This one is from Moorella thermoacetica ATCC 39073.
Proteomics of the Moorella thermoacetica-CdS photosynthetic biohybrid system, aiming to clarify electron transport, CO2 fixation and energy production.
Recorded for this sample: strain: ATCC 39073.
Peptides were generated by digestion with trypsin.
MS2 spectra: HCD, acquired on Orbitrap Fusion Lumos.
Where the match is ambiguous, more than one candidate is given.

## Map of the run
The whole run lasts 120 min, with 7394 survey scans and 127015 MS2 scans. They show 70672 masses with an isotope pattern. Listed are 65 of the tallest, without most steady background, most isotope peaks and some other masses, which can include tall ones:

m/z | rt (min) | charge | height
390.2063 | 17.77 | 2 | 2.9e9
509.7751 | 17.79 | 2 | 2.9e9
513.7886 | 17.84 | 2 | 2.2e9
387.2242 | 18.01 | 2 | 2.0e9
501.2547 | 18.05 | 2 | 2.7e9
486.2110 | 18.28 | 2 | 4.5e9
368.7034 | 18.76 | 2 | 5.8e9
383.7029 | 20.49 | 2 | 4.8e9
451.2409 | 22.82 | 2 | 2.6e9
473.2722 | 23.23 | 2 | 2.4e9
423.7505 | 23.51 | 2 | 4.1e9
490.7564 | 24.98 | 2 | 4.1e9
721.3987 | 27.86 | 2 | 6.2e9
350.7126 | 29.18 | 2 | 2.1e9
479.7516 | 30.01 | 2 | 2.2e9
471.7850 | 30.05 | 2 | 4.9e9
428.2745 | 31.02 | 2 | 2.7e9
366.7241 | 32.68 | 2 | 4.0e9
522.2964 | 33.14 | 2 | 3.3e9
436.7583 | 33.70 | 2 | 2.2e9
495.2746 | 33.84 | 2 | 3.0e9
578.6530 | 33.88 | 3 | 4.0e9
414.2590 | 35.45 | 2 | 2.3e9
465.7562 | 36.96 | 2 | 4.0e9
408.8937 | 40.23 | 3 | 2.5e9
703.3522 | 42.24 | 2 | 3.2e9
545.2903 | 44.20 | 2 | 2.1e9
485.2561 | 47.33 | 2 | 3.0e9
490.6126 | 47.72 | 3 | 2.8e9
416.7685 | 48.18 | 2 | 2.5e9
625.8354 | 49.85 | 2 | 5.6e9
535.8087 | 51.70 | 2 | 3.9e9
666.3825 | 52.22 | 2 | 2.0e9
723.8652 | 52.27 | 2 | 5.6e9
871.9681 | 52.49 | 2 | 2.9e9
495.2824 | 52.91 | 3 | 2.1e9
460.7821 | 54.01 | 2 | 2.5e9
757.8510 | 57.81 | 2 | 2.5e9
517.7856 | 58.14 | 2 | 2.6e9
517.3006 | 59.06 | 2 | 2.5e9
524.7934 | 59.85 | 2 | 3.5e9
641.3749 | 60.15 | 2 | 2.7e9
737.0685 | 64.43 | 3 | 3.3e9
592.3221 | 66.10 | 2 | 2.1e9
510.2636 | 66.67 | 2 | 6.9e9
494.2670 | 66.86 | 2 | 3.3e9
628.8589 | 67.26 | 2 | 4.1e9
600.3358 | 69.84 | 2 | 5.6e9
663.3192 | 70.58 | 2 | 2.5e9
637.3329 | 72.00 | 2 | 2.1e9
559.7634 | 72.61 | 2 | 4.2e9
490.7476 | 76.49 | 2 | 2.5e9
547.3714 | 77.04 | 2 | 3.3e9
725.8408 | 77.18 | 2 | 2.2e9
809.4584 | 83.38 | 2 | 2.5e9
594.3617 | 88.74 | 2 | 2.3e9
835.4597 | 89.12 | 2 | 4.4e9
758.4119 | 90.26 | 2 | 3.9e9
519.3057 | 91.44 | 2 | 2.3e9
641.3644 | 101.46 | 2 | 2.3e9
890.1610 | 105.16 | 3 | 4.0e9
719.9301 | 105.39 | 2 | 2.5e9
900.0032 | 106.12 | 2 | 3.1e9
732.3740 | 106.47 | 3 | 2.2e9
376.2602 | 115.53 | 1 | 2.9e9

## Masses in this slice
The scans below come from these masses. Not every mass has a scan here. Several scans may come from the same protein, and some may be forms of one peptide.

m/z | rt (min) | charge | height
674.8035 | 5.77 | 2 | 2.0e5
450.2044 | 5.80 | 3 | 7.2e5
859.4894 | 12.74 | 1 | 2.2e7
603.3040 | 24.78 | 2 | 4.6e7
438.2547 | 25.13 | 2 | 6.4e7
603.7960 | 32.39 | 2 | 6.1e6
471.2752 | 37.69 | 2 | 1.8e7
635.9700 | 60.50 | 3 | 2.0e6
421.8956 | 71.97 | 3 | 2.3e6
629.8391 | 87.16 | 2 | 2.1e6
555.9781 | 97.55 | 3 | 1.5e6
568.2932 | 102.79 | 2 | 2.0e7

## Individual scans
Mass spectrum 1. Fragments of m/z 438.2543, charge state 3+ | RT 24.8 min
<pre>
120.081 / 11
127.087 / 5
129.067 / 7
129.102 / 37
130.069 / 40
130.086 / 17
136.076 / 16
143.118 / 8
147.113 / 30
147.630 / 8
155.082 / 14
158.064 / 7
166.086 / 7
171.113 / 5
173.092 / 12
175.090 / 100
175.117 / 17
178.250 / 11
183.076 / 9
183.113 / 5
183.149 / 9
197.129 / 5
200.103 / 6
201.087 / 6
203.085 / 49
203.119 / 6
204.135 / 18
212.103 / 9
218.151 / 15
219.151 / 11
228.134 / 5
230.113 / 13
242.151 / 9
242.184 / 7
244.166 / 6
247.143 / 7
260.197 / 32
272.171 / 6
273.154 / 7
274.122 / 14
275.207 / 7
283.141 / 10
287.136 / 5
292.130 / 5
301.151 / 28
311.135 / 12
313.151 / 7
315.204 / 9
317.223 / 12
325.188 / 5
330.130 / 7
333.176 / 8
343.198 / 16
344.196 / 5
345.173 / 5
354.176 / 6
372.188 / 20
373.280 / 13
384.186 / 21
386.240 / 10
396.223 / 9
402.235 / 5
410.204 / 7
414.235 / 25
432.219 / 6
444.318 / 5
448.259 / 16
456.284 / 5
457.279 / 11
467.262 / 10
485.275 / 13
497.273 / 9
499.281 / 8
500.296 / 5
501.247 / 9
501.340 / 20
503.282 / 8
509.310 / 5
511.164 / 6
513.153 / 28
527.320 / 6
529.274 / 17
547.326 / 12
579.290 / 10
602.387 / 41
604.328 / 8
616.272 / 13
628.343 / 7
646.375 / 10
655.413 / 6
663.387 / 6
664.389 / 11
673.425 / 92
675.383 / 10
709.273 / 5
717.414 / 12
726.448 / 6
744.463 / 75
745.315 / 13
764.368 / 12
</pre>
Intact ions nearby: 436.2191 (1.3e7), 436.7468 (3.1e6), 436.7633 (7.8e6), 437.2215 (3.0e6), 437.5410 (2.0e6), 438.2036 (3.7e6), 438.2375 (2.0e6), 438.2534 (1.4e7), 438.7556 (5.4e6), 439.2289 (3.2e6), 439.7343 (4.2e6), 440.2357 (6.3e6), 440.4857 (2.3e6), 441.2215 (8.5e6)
Fragment matches: nothing assigned
Likeliest peptide: no peptide assigned
A peptide near this m/z would explain some peaks: MAATGAIIK/2 at m/z 438.25, with 147.113 [y1]; 203.085 [b2]; 260.197 [y2]; 274.122 [b3]; 373.280 [y3]; 444.318 [y4]; 501.340 [y5]; 602.387 [y6]; 673.425 [y7]; 744.463 [y8]

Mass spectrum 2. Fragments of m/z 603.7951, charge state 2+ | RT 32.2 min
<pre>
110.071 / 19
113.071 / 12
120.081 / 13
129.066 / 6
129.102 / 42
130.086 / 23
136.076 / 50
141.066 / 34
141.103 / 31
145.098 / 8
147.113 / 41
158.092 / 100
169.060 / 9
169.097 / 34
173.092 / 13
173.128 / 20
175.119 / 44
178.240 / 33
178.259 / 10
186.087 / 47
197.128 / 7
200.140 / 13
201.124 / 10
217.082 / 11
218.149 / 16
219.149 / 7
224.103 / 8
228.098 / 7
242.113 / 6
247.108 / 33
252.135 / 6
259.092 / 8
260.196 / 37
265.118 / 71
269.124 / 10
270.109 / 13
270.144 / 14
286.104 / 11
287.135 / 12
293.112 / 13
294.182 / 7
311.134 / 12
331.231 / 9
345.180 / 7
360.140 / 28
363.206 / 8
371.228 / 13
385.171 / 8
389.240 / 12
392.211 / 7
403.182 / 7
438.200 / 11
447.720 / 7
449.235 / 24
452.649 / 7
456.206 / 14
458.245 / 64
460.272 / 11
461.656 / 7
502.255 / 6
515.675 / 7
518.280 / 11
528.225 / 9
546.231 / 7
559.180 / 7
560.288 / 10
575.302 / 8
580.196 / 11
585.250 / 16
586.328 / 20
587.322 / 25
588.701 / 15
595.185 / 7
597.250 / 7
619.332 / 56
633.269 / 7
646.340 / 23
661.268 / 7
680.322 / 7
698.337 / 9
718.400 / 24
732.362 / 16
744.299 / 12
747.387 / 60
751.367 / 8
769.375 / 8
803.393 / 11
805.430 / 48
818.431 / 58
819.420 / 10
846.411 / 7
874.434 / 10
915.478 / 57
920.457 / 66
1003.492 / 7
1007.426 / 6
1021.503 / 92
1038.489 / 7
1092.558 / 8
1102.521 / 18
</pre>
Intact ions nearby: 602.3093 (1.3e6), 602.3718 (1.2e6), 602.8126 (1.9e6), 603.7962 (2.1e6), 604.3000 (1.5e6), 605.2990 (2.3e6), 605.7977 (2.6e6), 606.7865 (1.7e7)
Fragment matches: 147.113 [y1 +K]; 260.196 [y2 +I]; 389.240 [y3 +E]; 518.280 [y4 +E]; 619.332 [y5 +T]; 718.400 [y6 +V]; 805.430 [y7 +S]; 920.457 [y8 +N(deam)]; 1021.503 [y9 +T]; 186.087 [b2 +NA]; 287.135 [b3 +T]; 129.102 [y1-18]; 130.086 [y1-17]; 371.228 [y3-18]; 1003.492 [y9-18]; 502.255 [y9-18^2+]; 169.060 [b2-17]; 269.124 [b3-18]; 270.109 [b3-17]; 158.092 [a2]; 360.140 [internal TEE]; 403.182 [internal TN(deam)SV]
Likeliest peptide: NATN(deam)SVTEEIK [secure]
From: Sec-independent protein translocase protein TatA (tatA, Q2RIZ7)

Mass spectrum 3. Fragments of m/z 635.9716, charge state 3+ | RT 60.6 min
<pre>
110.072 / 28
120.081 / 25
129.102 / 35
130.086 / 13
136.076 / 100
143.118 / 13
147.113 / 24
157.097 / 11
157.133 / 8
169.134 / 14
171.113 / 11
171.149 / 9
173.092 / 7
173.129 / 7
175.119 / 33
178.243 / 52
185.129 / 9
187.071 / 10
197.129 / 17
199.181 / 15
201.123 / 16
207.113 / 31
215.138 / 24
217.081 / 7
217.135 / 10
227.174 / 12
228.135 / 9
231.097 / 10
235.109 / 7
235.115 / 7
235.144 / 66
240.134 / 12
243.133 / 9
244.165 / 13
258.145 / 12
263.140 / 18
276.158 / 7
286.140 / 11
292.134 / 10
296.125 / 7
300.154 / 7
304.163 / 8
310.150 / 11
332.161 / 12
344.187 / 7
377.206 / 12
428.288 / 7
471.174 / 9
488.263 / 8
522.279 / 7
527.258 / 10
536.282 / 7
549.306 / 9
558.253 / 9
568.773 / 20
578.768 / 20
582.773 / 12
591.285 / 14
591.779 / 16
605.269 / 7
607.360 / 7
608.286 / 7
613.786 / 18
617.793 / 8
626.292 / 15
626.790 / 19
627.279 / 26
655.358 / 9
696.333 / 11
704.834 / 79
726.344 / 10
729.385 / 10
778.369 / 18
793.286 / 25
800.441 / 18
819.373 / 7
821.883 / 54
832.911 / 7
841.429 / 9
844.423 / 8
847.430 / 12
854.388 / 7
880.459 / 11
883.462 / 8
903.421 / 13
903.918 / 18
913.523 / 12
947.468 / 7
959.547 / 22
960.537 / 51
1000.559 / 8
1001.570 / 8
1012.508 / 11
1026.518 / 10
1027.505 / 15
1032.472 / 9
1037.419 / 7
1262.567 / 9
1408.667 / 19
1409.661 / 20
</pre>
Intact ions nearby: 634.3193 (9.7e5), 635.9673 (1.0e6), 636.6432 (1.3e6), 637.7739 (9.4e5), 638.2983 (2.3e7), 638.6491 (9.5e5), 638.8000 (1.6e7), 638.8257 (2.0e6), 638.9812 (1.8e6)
Fragment matches: 147.113 [y1 +K]; 276.158 [y2 +E]; 377.206 [y3 +T]; 527.258 [y8^2+]; 591.779 [y9^2+ +E]; 1408.667 [y11 +PE]; 704.834 [y11^2+]; 778.369 [y12^2+ +F]; 821.883 [y13^2+ +S]; 903.421 [y14^2+ +Y]; 263.140 [b2 +VY]; 626.790 [b10^2+]; 129.102 [y1-18]; 130.086 [y1-17]; 258.145 [y2-18]; 582.773 [y9-18^2+]; 696.333 [y11-17^2+]; 332.161 [b3-18]; 235.144 [a2]; 471.174 [internal PEED]; 627.279 [internal PEEDR]; 120.081 [immonium F]; 136.076 [immonium Y]; 903.918 [y14^2+ 13C]; 1409.661 [y11 13C]
Likeliest peptide: VYSFPEEDREYLTEK as its M+1 isotope [secure]
From: histidine kinase (Moth_1138, Q2RJD7)

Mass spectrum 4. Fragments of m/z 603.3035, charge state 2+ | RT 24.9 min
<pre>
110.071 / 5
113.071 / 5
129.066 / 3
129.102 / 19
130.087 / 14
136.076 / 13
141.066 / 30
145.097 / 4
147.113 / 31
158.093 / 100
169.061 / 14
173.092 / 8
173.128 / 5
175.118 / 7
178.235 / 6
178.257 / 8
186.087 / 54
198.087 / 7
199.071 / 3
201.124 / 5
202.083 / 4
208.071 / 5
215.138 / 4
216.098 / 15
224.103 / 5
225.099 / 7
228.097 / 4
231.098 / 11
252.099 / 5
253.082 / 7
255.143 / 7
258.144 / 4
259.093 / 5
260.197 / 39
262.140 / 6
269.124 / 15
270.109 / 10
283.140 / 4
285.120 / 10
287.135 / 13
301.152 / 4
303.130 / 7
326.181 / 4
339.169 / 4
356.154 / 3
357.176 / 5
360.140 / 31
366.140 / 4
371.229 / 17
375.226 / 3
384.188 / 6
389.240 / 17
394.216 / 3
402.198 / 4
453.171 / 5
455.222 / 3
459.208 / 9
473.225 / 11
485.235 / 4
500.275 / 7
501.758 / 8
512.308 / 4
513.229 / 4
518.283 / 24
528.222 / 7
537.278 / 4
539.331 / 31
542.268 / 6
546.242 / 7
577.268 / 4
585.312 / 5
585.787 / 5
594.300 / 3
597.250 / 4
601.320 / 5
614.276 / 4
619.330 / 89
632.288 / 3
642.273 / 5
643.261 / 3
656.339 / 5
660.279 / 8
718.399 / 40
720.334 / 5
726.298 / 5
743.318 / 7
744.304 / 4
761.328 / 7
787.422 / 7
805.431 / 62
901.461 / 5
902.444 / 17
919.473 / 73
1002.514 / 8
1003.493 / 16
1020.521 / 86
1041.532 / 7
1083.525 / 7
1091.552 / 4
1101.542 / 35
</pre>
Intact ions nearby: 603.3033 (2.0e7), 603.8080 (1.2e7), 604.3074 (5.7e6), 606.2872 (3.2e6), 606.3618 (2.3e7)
Compared with scan 2, the neutral mass is about 0.98 Da lighter. Shared peaks include that scan's b3, y1, y2, y3, y4, y5, y6 and y7. Shifted by that mass: that scan's y8 to 919.473, y9 to 1020.521.
Fragment matches: 147.113 [y1 +K]; 260.197 [y2 +I]; 389.240 [y3 +E]; 518.283 [y4 +E]; 619.330 [y5 +T]; 718.399 [y6 +V]; 805.431 [y7 +S]; 919.473 [y8 +N]; 1020.521 [y9 +T]; 1091.552 [y10 +A]; 186.087 [b2 +NA]; 287.135 [b3 +T]; 129.102 [y1-18]; 130.087 [y1-17]; 371.229 [y3-18]; 500.275 [y4-18]; 601.320 [y5-18]; 787.422 [y7-18]; 394.216 [y7-18^2+]; 901.461 [y8-18]; 902.444 [y8-17]; 1002.514 [y9-18]; 1003.493 [y9-17]; 501.758 [y9-18^2+]; 537.278 [y10-18^2+]; 169.061 [b2-17]; 269.124 [b3-18]; 270.109 [b3-17]; 158.093 [a2]; 594.300 [precursor-18^2+]; 145.097 [internal AT-28]; 173.092 [internal AT]; 173.128 [internal VT-28]; 198.087 [internal TN-18]; 201.124 [internal VT]; 202.083 [internal NS]; 216.098 [internal TN]; 231.098 [internal TE]; 259.093 [internal EE]; 283.140 [internal NSV-18]; 285.120 [internal TNS-18]; 301.152 [internal NSV]; 303.130 [internal TNS]; 360.140 [internal TEE]; 402.198 [internal TNSV]; 459.208 [internal VTEE]; 473.225 [internal TEEI]
Likeliest peptide: NATNSVTEEIK [secure]
From: Sec-independent protein translocase protein TatA (tatA, Q2RIZ7)

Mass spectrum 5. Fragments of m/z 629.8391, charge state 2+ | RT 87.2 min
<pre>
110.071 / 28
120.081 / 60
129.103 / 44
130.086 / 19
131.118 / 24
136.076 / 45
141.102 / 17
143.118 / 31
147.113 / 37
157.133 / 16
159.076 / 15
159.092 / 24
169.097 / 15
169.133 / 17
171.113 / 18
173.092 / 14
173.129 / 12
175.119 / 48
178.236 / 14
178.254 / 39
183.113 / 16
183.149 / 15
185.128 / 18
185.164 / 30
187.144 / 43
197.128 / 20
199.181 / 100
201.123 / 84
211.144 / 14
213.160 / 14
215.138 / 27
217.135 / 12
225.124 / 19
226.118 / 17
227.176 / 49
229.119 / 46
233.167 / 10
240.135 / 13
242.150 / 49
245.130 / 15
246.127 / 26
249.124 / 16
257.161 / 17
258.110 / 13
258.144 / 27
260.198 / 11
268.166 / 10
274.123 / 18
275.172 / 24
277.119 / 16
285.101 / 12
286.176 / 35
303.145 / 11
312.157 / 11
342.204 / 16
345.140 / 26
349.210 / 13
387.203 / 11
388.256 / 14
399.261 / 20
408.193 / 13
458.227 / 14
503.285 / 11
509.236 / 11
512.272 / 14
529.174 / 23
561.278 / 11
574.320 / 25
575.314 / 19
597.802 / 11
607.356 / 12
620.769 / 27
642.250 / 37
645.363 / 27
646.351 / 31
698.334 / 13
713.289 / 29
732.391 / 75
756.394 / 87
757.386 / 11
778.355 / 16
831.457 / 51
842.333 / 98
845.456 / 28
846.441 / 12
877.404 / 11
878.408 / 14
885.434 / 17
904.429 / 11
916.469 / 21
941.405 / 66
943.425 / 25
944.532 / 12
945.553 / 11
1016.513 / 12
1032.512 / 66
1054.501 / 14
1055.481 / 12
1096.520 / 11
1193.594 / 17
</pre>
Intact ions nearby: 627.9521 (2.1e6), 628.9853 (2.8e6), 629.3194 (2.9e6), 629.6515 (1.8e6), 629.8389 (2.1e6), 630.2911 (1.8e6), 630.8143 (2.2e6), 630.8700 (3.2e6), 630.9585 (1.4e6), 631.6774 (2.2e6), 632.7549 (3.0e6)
Fragment matches: 147.113 [y1 +K]; 349.210 [y3 +TT]; 512.272 [y4 +Y]; 756.394 [y6 +PF]; 885.434 [y7 +E]; 1032.512 [y8 +F]; 227.176 [b2 +LI]; 503.285 [b4 +FE]; 129.103 [y1-18]; 130.086 [y1-17]; 199.181 [a2]; 408.193 [internal PFY]; 120.081 [immonium F]; 136.076 [immonium Y]
Likeliest peptide: LIFEPFYTTK [secure]
From: histidine kinase (Moth_1138, Q2RJD7)
Probably mixed in: M(ox)HEDIAEVLVSAADIQK/3 at m/z 628.98, with 275.172 [y2]; 285.101 [b2]; 388.256 [y3]; 529.174 [b4]; 574.320 [y5]; 713.289 [b6]; 732.391 [y7]; 831.457 [y8]; 842.333 [b7]; 941.405 [b8]

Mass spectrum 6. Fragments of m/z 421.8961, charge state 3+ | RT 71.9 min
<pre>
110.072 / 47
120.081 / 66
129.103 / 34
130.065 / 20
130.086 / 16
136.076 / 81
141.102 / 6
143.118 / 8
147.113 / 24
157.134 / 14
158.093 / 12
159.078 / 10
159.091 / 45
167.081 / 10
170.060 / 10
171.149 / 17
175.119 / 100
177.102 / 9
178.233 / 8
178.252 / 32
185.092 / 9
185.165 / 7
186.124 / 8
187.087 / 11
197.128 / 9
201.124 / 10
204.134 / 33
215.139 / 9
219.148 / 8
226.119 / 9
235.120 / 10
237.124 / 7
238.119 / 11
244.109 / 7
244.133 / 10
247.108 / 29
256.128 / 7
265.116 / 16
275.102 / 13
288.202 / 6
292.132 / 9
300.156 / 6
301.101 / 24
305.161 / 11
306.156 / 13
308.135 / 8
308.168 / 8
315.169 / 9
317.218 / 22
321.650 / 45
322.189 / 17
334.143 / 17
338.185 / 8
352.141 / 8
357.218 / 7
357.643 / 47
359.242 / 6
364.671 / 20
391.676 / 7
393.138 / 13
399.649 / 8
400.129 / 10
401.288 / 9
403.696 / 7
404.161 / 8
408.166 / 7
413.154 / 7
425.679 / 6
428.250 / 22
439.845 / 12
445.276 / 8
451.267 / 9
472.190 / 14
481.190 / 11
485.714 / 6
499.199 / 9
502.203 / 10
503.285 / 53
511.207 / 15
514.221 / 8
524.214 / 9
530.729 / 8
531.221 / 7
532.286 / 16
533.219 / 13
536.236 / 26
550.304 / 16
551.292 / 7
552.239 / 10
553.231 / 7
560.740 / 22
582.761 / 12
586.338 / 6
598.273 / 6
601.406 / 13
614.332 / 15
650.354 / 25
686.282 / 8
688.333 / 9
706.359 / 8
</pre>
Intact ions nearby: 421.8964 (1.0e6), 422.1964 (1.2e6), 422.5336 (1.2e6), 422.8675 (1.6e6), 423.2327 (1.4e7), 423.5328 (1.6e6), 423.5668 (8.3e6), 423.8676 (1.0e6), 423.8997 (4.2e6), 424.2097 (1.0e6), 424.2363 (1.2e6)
Fragment matches: 147.113 [y1 +K]; 204.134 [y2 +G]; 317.218 [y3 +L]; 503.285 [y5 +GE]; 650.354 [y6 +F]; 244.133 [b2 +KD]; 357.218 [b3 +L]; 428.250 [b4 +A]; 614.332 [b5 +W]; 129.103 [y1-18]; 130.086 [y1-17]; 186.124 [y2-18]; 226.119 [b2-18]; 586.338 [a5]; 300.156 [internal DLA]; 334.143 [internal FGE]; 120.081 [immonium F]; 159.091 [immonium W]
Likeliest peptide: KDLAWFGELGK [secure]
From: Redox-sensing transcriptional repressor Rex (rex, Q2RI01)

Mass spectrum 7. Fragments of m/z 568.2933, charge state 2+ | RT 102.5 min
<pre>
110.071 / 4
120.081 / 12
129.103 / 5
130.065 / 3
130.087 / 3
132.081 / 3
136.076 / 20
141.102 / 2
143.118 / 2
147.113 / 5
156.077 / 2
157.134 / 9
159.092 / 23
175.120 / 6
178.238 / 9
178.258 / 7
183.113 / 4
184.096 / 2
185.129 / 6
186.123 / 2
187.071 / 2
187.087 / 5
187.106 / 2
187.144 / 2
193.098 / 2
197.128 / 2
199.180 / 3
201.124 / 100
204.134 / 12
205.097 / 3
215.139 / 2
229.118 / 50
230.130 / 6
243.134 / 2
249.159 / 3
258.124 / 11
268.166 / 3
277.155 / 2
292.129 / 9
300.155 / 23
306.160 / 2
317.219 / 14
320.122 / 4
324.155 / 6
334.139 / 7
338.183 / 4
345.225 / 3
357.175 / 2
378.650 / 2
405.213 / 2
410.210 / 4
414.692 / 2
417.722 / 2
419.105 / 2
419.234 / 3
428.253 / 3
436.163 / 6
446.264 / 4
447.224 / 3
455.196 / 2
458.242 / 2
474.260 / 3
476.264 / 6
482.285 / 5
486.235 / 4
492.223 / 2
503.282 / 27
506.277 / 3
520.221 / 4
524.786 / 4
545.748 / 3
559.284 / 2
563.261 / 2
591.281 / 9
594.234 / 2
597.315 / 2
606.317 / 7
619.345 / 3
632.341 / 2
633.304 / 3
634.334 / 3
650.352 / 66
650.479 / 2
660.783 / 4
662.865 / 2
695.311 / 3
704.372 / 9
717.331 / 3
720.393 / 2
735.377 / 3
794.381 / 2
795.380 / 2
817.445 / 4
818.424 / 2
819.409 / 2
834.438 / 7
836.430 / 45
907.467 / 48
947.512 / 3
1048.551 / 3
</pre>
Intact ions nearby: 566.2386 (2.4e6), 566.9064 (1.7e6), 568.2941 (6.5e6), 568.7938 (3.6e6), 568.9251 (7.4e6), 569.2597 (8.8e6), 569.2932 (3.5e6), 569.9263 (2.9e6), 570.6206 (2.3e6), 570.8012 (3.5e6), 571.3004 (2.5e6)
Compared with scan 6, the neutral mass is about 128.09 Da lighter. Shared peaks include scan 6's y1, y2, y3, y5 and y6. Shifted by that mass: scan 6's b3 to 229.118 (b2 here), b4 to 300.155 (b3 here), b5 to 486.235 (b4 here).
Fragment matches: 147.113 [y1 +K]; 204.134 [y2 +G]; 317.219 [y3 +L]; 446.264 [y4 +E]; 503.282 [y5 +G]; 650.352 [y6 +F]; 836.430 [y7 +W]; 907.467 [y8 +A]; 229.118 [b2 +DL]; 300.155 [b3 +A]; 486.235 [b4 +W]; 633.304 [b5 +F]; 129.103 [y1-18]; 130.087 [y1-17]; 186.123 [y2-18]; 187.106 [y2-17]; 428.253 [y4-18]; 632.341 [y6-18]; 818.424 [y7-18]; 819.409 [y7-17]; 410.210 [y7-17^2+]; 201.124 [a2]; 458.242 [a4]; 559.284 [precursor-18^2+]; 157.134 [internal LA-28]; 185.129 [internal LA]; 187.071 [internal GE]; 205.097 [internal FG]; 215.139 [internal EL-28]; 230.130 [internal AW-28]; 243.134 [internal EL]; 258.124 [internal AW]; 334.139 [internal FGE]; 357.175 [internal GELG]; 447.224 [internal FGEL]; 520.221 [internal WFGE]; 120.081 [immonium F]; 159.092 [immonium W]
Likeliest peptide: DLAWFGELGK [secure]
From: Redox-sensing transcriptional repressor Rex (rex, Q2RI01)

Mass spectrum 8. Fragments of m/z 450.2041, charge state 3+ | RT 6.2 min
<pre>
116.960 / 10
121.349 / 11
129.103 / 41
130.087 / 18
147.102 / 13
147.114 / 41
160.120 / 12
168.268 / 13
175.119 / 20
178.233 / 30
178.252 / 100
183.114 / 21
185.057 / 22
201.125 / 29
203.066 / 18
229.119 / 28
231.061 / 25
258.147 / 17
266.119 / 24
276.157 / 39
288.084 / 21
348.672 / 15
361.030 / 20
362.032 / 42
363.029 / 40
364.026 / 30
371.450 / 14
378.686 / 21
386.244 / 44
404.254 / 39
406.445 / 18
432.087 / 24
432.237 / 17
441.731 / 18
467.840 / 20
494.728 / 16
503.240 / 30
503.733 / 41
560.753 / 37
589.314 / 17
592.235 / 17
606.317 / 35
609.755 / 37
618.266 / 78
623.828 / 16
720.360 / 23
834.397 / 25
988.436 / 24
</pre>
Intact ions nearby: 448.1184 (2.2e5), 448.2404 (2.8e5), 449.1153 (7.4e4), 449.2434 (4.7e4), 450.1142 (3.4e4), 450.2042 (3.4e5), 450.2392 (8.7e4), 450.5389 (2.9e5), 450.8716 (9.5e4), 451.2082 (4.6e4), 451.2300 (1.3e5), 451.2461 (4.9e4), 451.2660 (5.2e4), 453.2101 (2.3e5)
Fragment matches: 147.114 [y1 +K]; 276.157 [y2 +E]; 404.254 [y3 +K]; 606.317 [y5 +SD]; 720.360 [y6 +N]; 834.397 [y7 +N]; 503.240 [y9^2+ +GN]; 560.753 [y10^2+ +D]; 618.266 [y11^2+ +D]; 229.119 [b2 +ID]; 129.103 [y1-18]; 130.087 [y1-17]; 258.147 [y2-18]; 386.244 [y3-18]; 988.436 [y9-17]; 494.728 [y9-17^2+]; 609.755 [y11-17^2+]; 201.125 [a2]; 185.057 [internal SD-18]; 203.066 [internal SD]; 231.061 [internal DD]; 288.084 [internal DDG]
Likeliest peptide: IDDGNNNSDKEK [secure]
From: Sec-independent protein translocase protein TatA (tatA, Q2RIZ7)

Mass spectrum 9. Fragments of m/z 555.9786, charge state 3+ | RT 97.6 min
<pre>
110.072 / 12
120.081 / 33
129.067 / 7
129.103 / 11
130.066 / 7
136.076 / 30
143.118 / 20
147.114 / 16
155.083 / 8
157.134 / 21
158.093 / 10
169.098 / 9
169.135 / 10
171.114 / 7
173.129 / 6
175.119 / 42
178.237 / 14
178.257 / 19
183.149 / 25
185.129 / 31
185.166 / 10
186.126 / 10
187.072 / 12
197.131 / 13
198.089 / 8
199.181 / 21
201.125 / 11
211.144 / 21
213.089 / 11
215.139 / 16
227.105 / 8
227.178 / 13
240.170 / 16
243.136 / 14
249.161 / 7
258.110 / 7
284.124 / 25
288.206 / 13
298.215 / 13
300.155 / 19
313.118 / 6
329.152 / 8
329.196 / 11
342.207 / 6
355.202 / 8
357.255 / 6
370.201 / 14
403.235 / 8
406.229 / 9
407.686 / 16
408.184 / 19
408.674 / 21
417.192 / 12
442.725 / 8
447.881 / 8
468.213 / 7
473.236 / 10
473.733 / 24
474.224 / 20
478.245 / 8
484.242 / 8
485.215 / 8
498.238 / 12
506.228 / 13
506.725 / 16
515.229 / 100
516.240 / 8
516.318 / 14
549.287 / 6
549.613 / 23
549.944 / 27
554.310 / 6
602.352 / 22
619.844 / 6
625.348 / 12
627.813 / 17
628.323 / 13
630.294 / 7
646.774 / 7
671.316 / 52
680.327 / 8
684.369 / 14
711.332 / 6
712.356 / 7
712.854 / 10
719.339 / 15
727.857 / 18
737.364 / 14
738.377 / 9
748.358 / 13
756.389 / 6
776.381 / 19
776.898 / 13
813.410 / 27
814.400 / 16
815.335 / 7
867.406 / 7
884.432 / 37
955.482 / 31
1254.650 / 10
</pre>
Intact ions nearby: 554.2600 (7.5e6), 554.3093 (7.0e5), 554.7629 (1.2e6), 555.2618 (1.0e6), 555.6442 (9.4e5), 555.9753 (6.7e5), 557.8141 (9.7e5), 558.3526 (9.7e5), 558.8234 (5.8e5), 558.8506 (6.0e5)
Fragment matches: 175.119 [y1 +R]; 288.206 [y2 +I]; 554.310 [y4 +HE]; 625.348 [y5 +A]; 756.389 [y6 +M]; 813.410 [y7 +G]; 884.432 [y8 +A]; 442.725 [y8^2+]; 955.482 [y9 +A]; 478.245 [y9^2+]; 1254.650 [y12 +GEL]; 627.813 [y12^2+]; 684.369 [y13^2+ +I]; 185.129 [b2 +LA]; 298.215 [b3 +I]; 158.093 [y1-17]; 738.377 [y6-18]; 867.406 [y8-17]; 157.134 [a2]; 110.072 [immonium H]
Likeliest peptide: LAIIGELAAGMAHEIR as its M+1 isotope [secure]
From: histidine kinase (Moth_1138, Q2RJD7)

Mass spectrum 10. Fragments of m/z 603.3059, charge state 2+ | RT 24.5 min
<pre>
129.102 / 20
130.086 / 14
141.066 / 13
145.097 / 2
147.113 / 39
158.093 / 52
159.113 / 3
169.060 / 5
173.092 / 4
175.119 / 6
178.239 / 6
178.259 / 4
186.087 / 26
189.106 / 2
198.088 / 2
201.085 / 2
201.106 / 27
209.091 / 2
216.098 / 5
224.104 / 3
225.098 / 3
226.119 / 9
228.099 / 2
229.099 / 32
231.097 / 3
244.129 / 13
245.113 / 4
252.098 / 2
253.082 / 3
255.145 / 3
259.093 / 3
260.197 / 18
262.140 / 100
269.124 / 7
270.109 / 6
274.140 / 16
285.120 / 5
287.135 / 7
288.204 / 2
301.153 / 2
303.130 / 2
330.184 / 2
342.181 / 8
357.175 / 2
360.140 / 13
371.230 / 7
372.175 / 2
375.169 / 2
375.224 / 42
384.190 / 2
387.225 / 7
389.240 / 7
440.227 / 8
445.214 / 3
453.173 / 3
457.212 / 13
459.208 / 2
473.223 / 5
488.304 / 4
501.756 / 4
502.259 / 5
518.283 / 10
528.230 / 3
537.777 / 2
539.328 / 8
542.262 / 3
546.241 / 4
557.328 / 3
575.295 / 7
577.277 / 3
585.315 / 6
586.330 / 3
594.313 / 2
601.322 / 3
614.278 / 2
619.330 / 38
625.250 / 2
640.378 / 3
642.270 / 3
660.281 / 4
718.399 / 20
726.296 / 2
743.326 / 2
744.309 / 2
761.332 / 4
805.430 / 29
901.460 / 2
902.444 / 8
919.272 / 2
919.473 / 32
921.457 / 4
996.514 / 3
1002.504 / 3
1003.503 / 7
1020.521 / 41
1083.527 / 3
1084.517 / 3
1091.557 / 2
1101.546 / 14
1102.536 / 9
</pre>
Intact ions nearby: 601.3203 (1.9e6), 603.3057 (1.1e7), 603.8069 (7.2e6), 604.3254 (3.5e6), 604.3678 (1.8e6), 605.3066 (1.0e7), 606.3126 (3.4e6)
Same precursor as scan 4 and at about the same time. Shared peaks include that scan's y3, y4, y5, y6, y7, y8, y9 and y10.
Fragment matches: 147.113 [y1 +K]; 260.197 [y2 +I]; 389.240 [y3 +E]; 518.283 [y4 +E]; 619.330 [y5 +T]; 718.399 [y6 +V]; 805.430 [y7 +S]; 919.473 [y8 +N]; 1020.521 [y9 +T]; 1091.557 [y10 +A]; 186.087 [b2 +NA]; 287.135 [b3 +T]; 129.102 [y1-18]; 130.086 [y1-17]; 371.230 [y3-18]; 601.322 [y5-18]; 901.460 [y8-18]; 902.444 [y8-17]; 1002.504 [y9-18]; 1003.503 [y9-17]; 501.756 [y9-18^2+]; 169.060 [b2-17]; 269.124 [b3-18]; 270.109 [b3-17]; 158.093 [a2]; 145.097 [internal AT-28]; 173.092 [internal AT]; 198.088 [internal TN-18]; 216.098 [internal TN]; 231.097 [internal TE]; 259.093 [internal EE]; 285.120 [internal TNS-18]; 301.153 [internal NSV]; 303.130 [internal TNS]; 360.140 [internal TEE]; 372.175 [internal EEI]; 459.208 [internal VTEE]; 473.223 [internal TEEI]; 502.259 [y9-18^2+ 13C]
Likeliest peptide: NATNSVTEEIK [secure]
From: Sec-independent protein translocase protein TatA (tatA, Q2RIZ7)

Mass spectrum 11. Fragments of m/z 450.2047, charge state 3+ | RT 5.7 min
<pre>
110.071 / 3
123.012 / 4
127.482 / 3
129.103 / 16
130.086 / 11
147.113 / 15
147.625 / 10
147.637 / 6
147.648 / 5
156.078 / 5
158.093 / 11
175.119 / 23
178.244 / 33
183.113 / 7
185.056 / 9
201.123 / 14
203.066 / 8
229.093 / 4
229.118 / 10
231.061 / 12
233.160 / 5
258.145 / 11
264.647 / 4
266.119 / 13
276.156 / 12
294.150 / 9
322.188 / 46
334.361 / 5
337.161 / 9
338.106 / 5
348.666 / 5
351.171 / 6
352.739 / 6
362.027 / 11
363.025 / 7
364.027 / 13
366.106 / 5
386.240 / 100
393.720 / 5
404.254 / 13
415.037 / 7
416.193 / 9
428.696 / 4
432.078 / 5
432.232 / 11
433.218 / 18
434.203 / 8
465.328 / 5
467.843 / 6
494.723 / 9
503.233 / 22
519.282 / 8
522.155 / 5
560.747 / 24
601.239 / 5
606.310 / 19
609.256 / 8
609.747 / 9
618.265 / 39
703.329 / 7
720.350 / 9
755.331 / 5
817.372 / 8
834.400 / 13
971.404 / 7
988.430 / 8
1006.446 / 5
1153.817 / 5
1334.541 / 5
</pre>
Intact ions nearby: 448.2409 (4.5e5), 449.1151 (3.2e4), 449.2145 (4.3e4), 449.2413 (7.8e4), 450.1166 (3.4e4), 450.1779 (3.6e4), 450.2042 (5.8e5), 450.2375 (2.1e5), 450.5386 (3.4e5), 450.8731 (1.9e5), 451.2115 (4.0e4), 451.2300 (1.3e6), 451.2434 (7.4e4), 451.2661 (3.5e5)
The same precursor as scan 8 and at about the same time. Shared peaks include that scan's y2, y3, y5, y6, y7, y9^2+, y10^2+ and y11^2+.
Fragment matches: 147.113 [y1 +K]; 276.156 [y2 +E]; 404.254 [y3 +K]; 519.282 [y4 +D]; 606.310 [y5 +S]; 720.350 [y6 +N]; 834.400 [y7 +N]; 503.233 [y9^2+ +GN]; 560.747 [y10^2+ +D]; 618.265 [y11^2+ +D]; 229.118 [b2 +ID]; 129.103 [y1-18]; 130.086 [y1-17]; 258.145 [y2-18]; 386.240 [y3-18]; 703.329 [y6-17]; 817.372 [y7-17]; 988.430 [y9-17]; 494.723 [y9-17^2+]; 609.256 [y11-18^2+]; 609.747 [y11-17^2+]; 201.123 [a2]; 185.056 [internal SD-18]; 203.066 [internal SD]; 229.093 [internal NN]; 231.061 [internal DD]
Likeliest peptide: IDDGNNNSDKEK [secure]
From: Sec-independent protein translocase protein TatA (tatA, Q2RIZ7)

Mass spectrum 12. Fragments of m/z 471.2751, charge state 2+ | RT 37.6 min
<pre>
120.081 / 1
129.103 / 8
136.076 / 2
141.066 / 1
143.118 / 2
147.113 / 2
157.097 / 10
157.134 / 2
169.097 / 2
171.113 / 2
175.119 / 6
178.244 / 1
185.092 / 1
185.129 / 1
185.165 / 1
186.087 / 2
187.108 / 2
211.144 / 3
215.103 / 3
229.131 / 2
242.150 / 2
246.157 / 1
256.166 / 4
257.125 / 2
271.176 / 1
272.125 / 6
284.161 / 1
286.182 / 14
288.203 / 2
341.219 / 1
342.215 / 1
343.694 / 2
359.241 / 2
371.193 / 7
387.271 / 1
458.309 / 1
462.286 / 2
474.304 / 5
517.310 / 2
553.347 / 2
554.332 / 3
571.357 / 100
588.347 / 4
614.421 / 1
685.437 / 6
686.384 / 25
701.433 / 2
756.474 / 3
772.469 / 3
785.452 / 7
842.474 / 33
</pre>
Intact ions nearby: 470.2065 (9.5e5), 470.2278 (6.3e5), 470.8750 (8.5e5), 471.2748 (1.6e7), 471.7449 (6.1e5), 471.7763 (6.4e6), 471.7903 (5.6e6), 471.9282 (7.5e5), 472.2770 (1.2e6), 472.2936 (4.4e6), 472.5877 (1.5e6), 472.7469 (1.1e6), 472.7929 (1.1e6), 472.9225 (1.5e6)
Fragment matches: 175.119 [y1 +R]; 288.203 [y2 +I]; 387.271 [y3 +V]; 474.304 [y4 +S]; 571.357 [y5 +P]; 286.182 [y5^2+]; 686.384 [y6 +D]; 343.694 [y6^2+]; 785.452 [y7 +V]; 842.474 [y8 +G]; 157.097 [b2 +VG]; 256.166 [b3 +V]; 371.193 [b4 +D]; 271.176 [y2-17]; 553.347 [y5-18]; 554.332 [y5-17]; 129.103 [a2]; 169.097 [internal SV-18]; 185.092 [internal PS]; 187.108 [internal SV]; 215.103 [internal VD]; 272.125 [internal GVD]; 284.161 [internal PSV]
Likeliest peptide: VGVDPSVIR [secure]
From: Redox-sensing transcriptional repressor Rex (rex, Q2RI01)
Probably mixed in: VAALAASLAR/2 at m/z 471.79, with 171.113 [b2]; 242.150 [b3]; 246.157 [y2]; 359.241 [y3]; 517.310 [y5]; 588.347 [y6]; 701.433 [y7]; 772.469 [y8]

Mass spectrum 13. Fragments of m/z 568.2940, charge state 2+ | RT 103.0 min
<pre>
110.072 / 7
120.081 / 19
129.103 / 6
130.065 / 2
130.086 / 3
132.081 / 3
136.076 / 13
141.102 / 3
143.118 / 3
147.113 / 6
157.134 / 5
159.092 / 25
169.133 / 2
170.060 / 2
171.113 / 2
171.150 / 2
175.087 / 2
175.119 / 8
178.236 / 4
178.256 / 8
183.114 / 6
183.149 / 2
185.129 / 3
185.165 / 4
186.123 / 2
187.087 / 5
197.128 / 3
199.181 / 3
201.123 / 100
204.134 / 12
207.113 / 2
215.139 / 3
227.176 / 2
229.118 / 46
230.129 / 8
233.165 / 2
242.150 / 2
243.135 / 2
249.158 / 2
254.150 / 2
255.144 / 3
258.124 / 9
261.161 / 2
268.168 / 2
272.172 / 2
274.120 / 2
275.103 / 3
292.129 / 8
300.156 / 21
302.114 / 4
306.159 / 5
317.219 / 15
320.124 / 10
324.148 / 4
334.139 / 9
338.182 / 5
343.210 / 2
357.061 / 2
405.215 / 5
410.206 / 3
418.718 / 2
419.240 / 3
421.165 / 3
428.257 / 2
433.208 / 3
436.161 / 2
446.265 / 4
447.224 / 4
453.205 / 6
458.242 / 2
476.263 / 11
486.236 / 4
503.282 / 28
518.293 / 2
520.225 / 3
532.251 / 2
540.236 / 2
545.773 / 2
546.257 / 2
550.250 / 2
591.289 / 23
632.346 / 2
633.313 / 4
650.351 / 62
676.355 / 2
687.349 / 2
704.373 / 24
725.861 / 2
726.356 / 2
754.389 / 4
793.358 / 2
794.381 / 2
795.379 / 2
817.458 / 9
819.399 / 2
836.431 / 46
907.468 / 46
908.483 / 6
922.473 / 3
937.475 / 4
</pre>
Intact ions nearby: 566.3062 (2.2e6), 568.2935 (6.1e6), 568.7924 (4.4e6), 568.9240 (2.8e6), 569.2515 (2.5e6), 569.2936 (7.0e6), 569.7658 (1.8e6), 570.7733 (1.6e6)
Same precursor as scan 7 and at about the same time. The peaks in common include that scan's y1, y2, y3, y4, y5, y6, y7 and y8.
Fragment matches: 147.113 [y1 +K]; 204.134 [y2 +G]; 317.219 [y3 +L]; 446.265 [y4 +E]; 503.282 [y5 +G]; 650.351 [y6 +F]; 836.431 [y7 +W]; 418.718 [y7^2+]; 907.468 [y8 +A]; 229.118 [b2 +DL]; 300.156 [b3 +A]; 486.236 [b4 +W]; 129.103 [y1-18]; 130.086 [y1-17]; 186.123 [y2-18]; 632.346 [y6-18]; 819.399 [y7-17]; 410.206 [y7-17^2+]; 201.123 [a2]; 458.242 [a4]; 143.118 [internal LG-28]; 157.134 [internal LA-28]; 171.113 [internal LG]; 185.129 [internal LA]; 215.139 [internal EL-28]; 230.129 [internal AW-28]; 243.135 [internal EL]; 258.124 [internal AW]; 334.139 [internal FGE]; 447.224 [internal FGEL]; 120.081 [immonium F]; 159.092 [immonium W]
Likeliest peptide: DLAWFGELGK [secure]
From: Redox-sensing transcriptional repressor Rex (rex, Q2RI01)
Probably mixed in: DGFLLDGFPR/2 at m/z 568.79, with 175.119 [y1]; 272.172 [y2]; 320.124 [b3]; 419.240 [y3]; 433.208 [b4]; 476.263 [y4]; 591.289 [y5]; 704.373 [y6]; 817.458 [y7]

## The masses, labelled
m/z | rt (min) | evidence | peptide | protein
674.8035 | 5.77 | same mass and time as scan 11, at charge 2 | IDDGNNNSDKEK | tatA
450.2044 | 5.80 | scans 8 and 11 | IDDGNNNSDKEK | tatA
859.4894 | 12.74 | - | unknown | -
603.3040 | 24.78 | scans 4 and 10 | NATNSVTEEIK | tatA
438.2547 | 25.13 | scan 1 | unknown | -
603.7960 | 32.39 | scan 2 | NATN(deam)SVTEEIK | tatA
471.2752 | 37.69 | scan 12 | VGVDPSVIR | rex
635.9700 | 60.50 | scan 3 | VYSFPEEDREYLTEK as its M+1 isotope | histidine kinase (Q2RJD7)
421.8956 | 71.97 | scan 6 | KDLAWFGELGK | rex
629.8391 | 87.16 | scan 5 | LIFEPFYTTK | histidine kinase (Q2RJD7)
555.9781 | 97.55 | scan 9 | LAIIGELAAGMAHEIR as its M+1 isotope | histidine kinase (Q2RJD7)
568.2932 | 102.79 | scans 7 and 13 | DLAWFGELGK | rex

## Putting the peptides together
- Scans 2, 4, 8, 10 and 11: 2 peptides of Sec-independent protein translocase protein TatA (tatA, Q2RIZ7). These scans cover residues 41-51 and 56-67 of its 73 residues.
- Scans 3, 5 and 9: 3 peptides of histidine kinase (Moth_1138, Q2RJD7). These scans cover residues 2-32 and 184-193 of its 234 residues.
- Scans 6, 7, 12 and 13: 3 peptides of Redox-sensing transcriptional repressor Rex (rex, Q2RI01). These scans cover residues 47-66 of its 222 residues.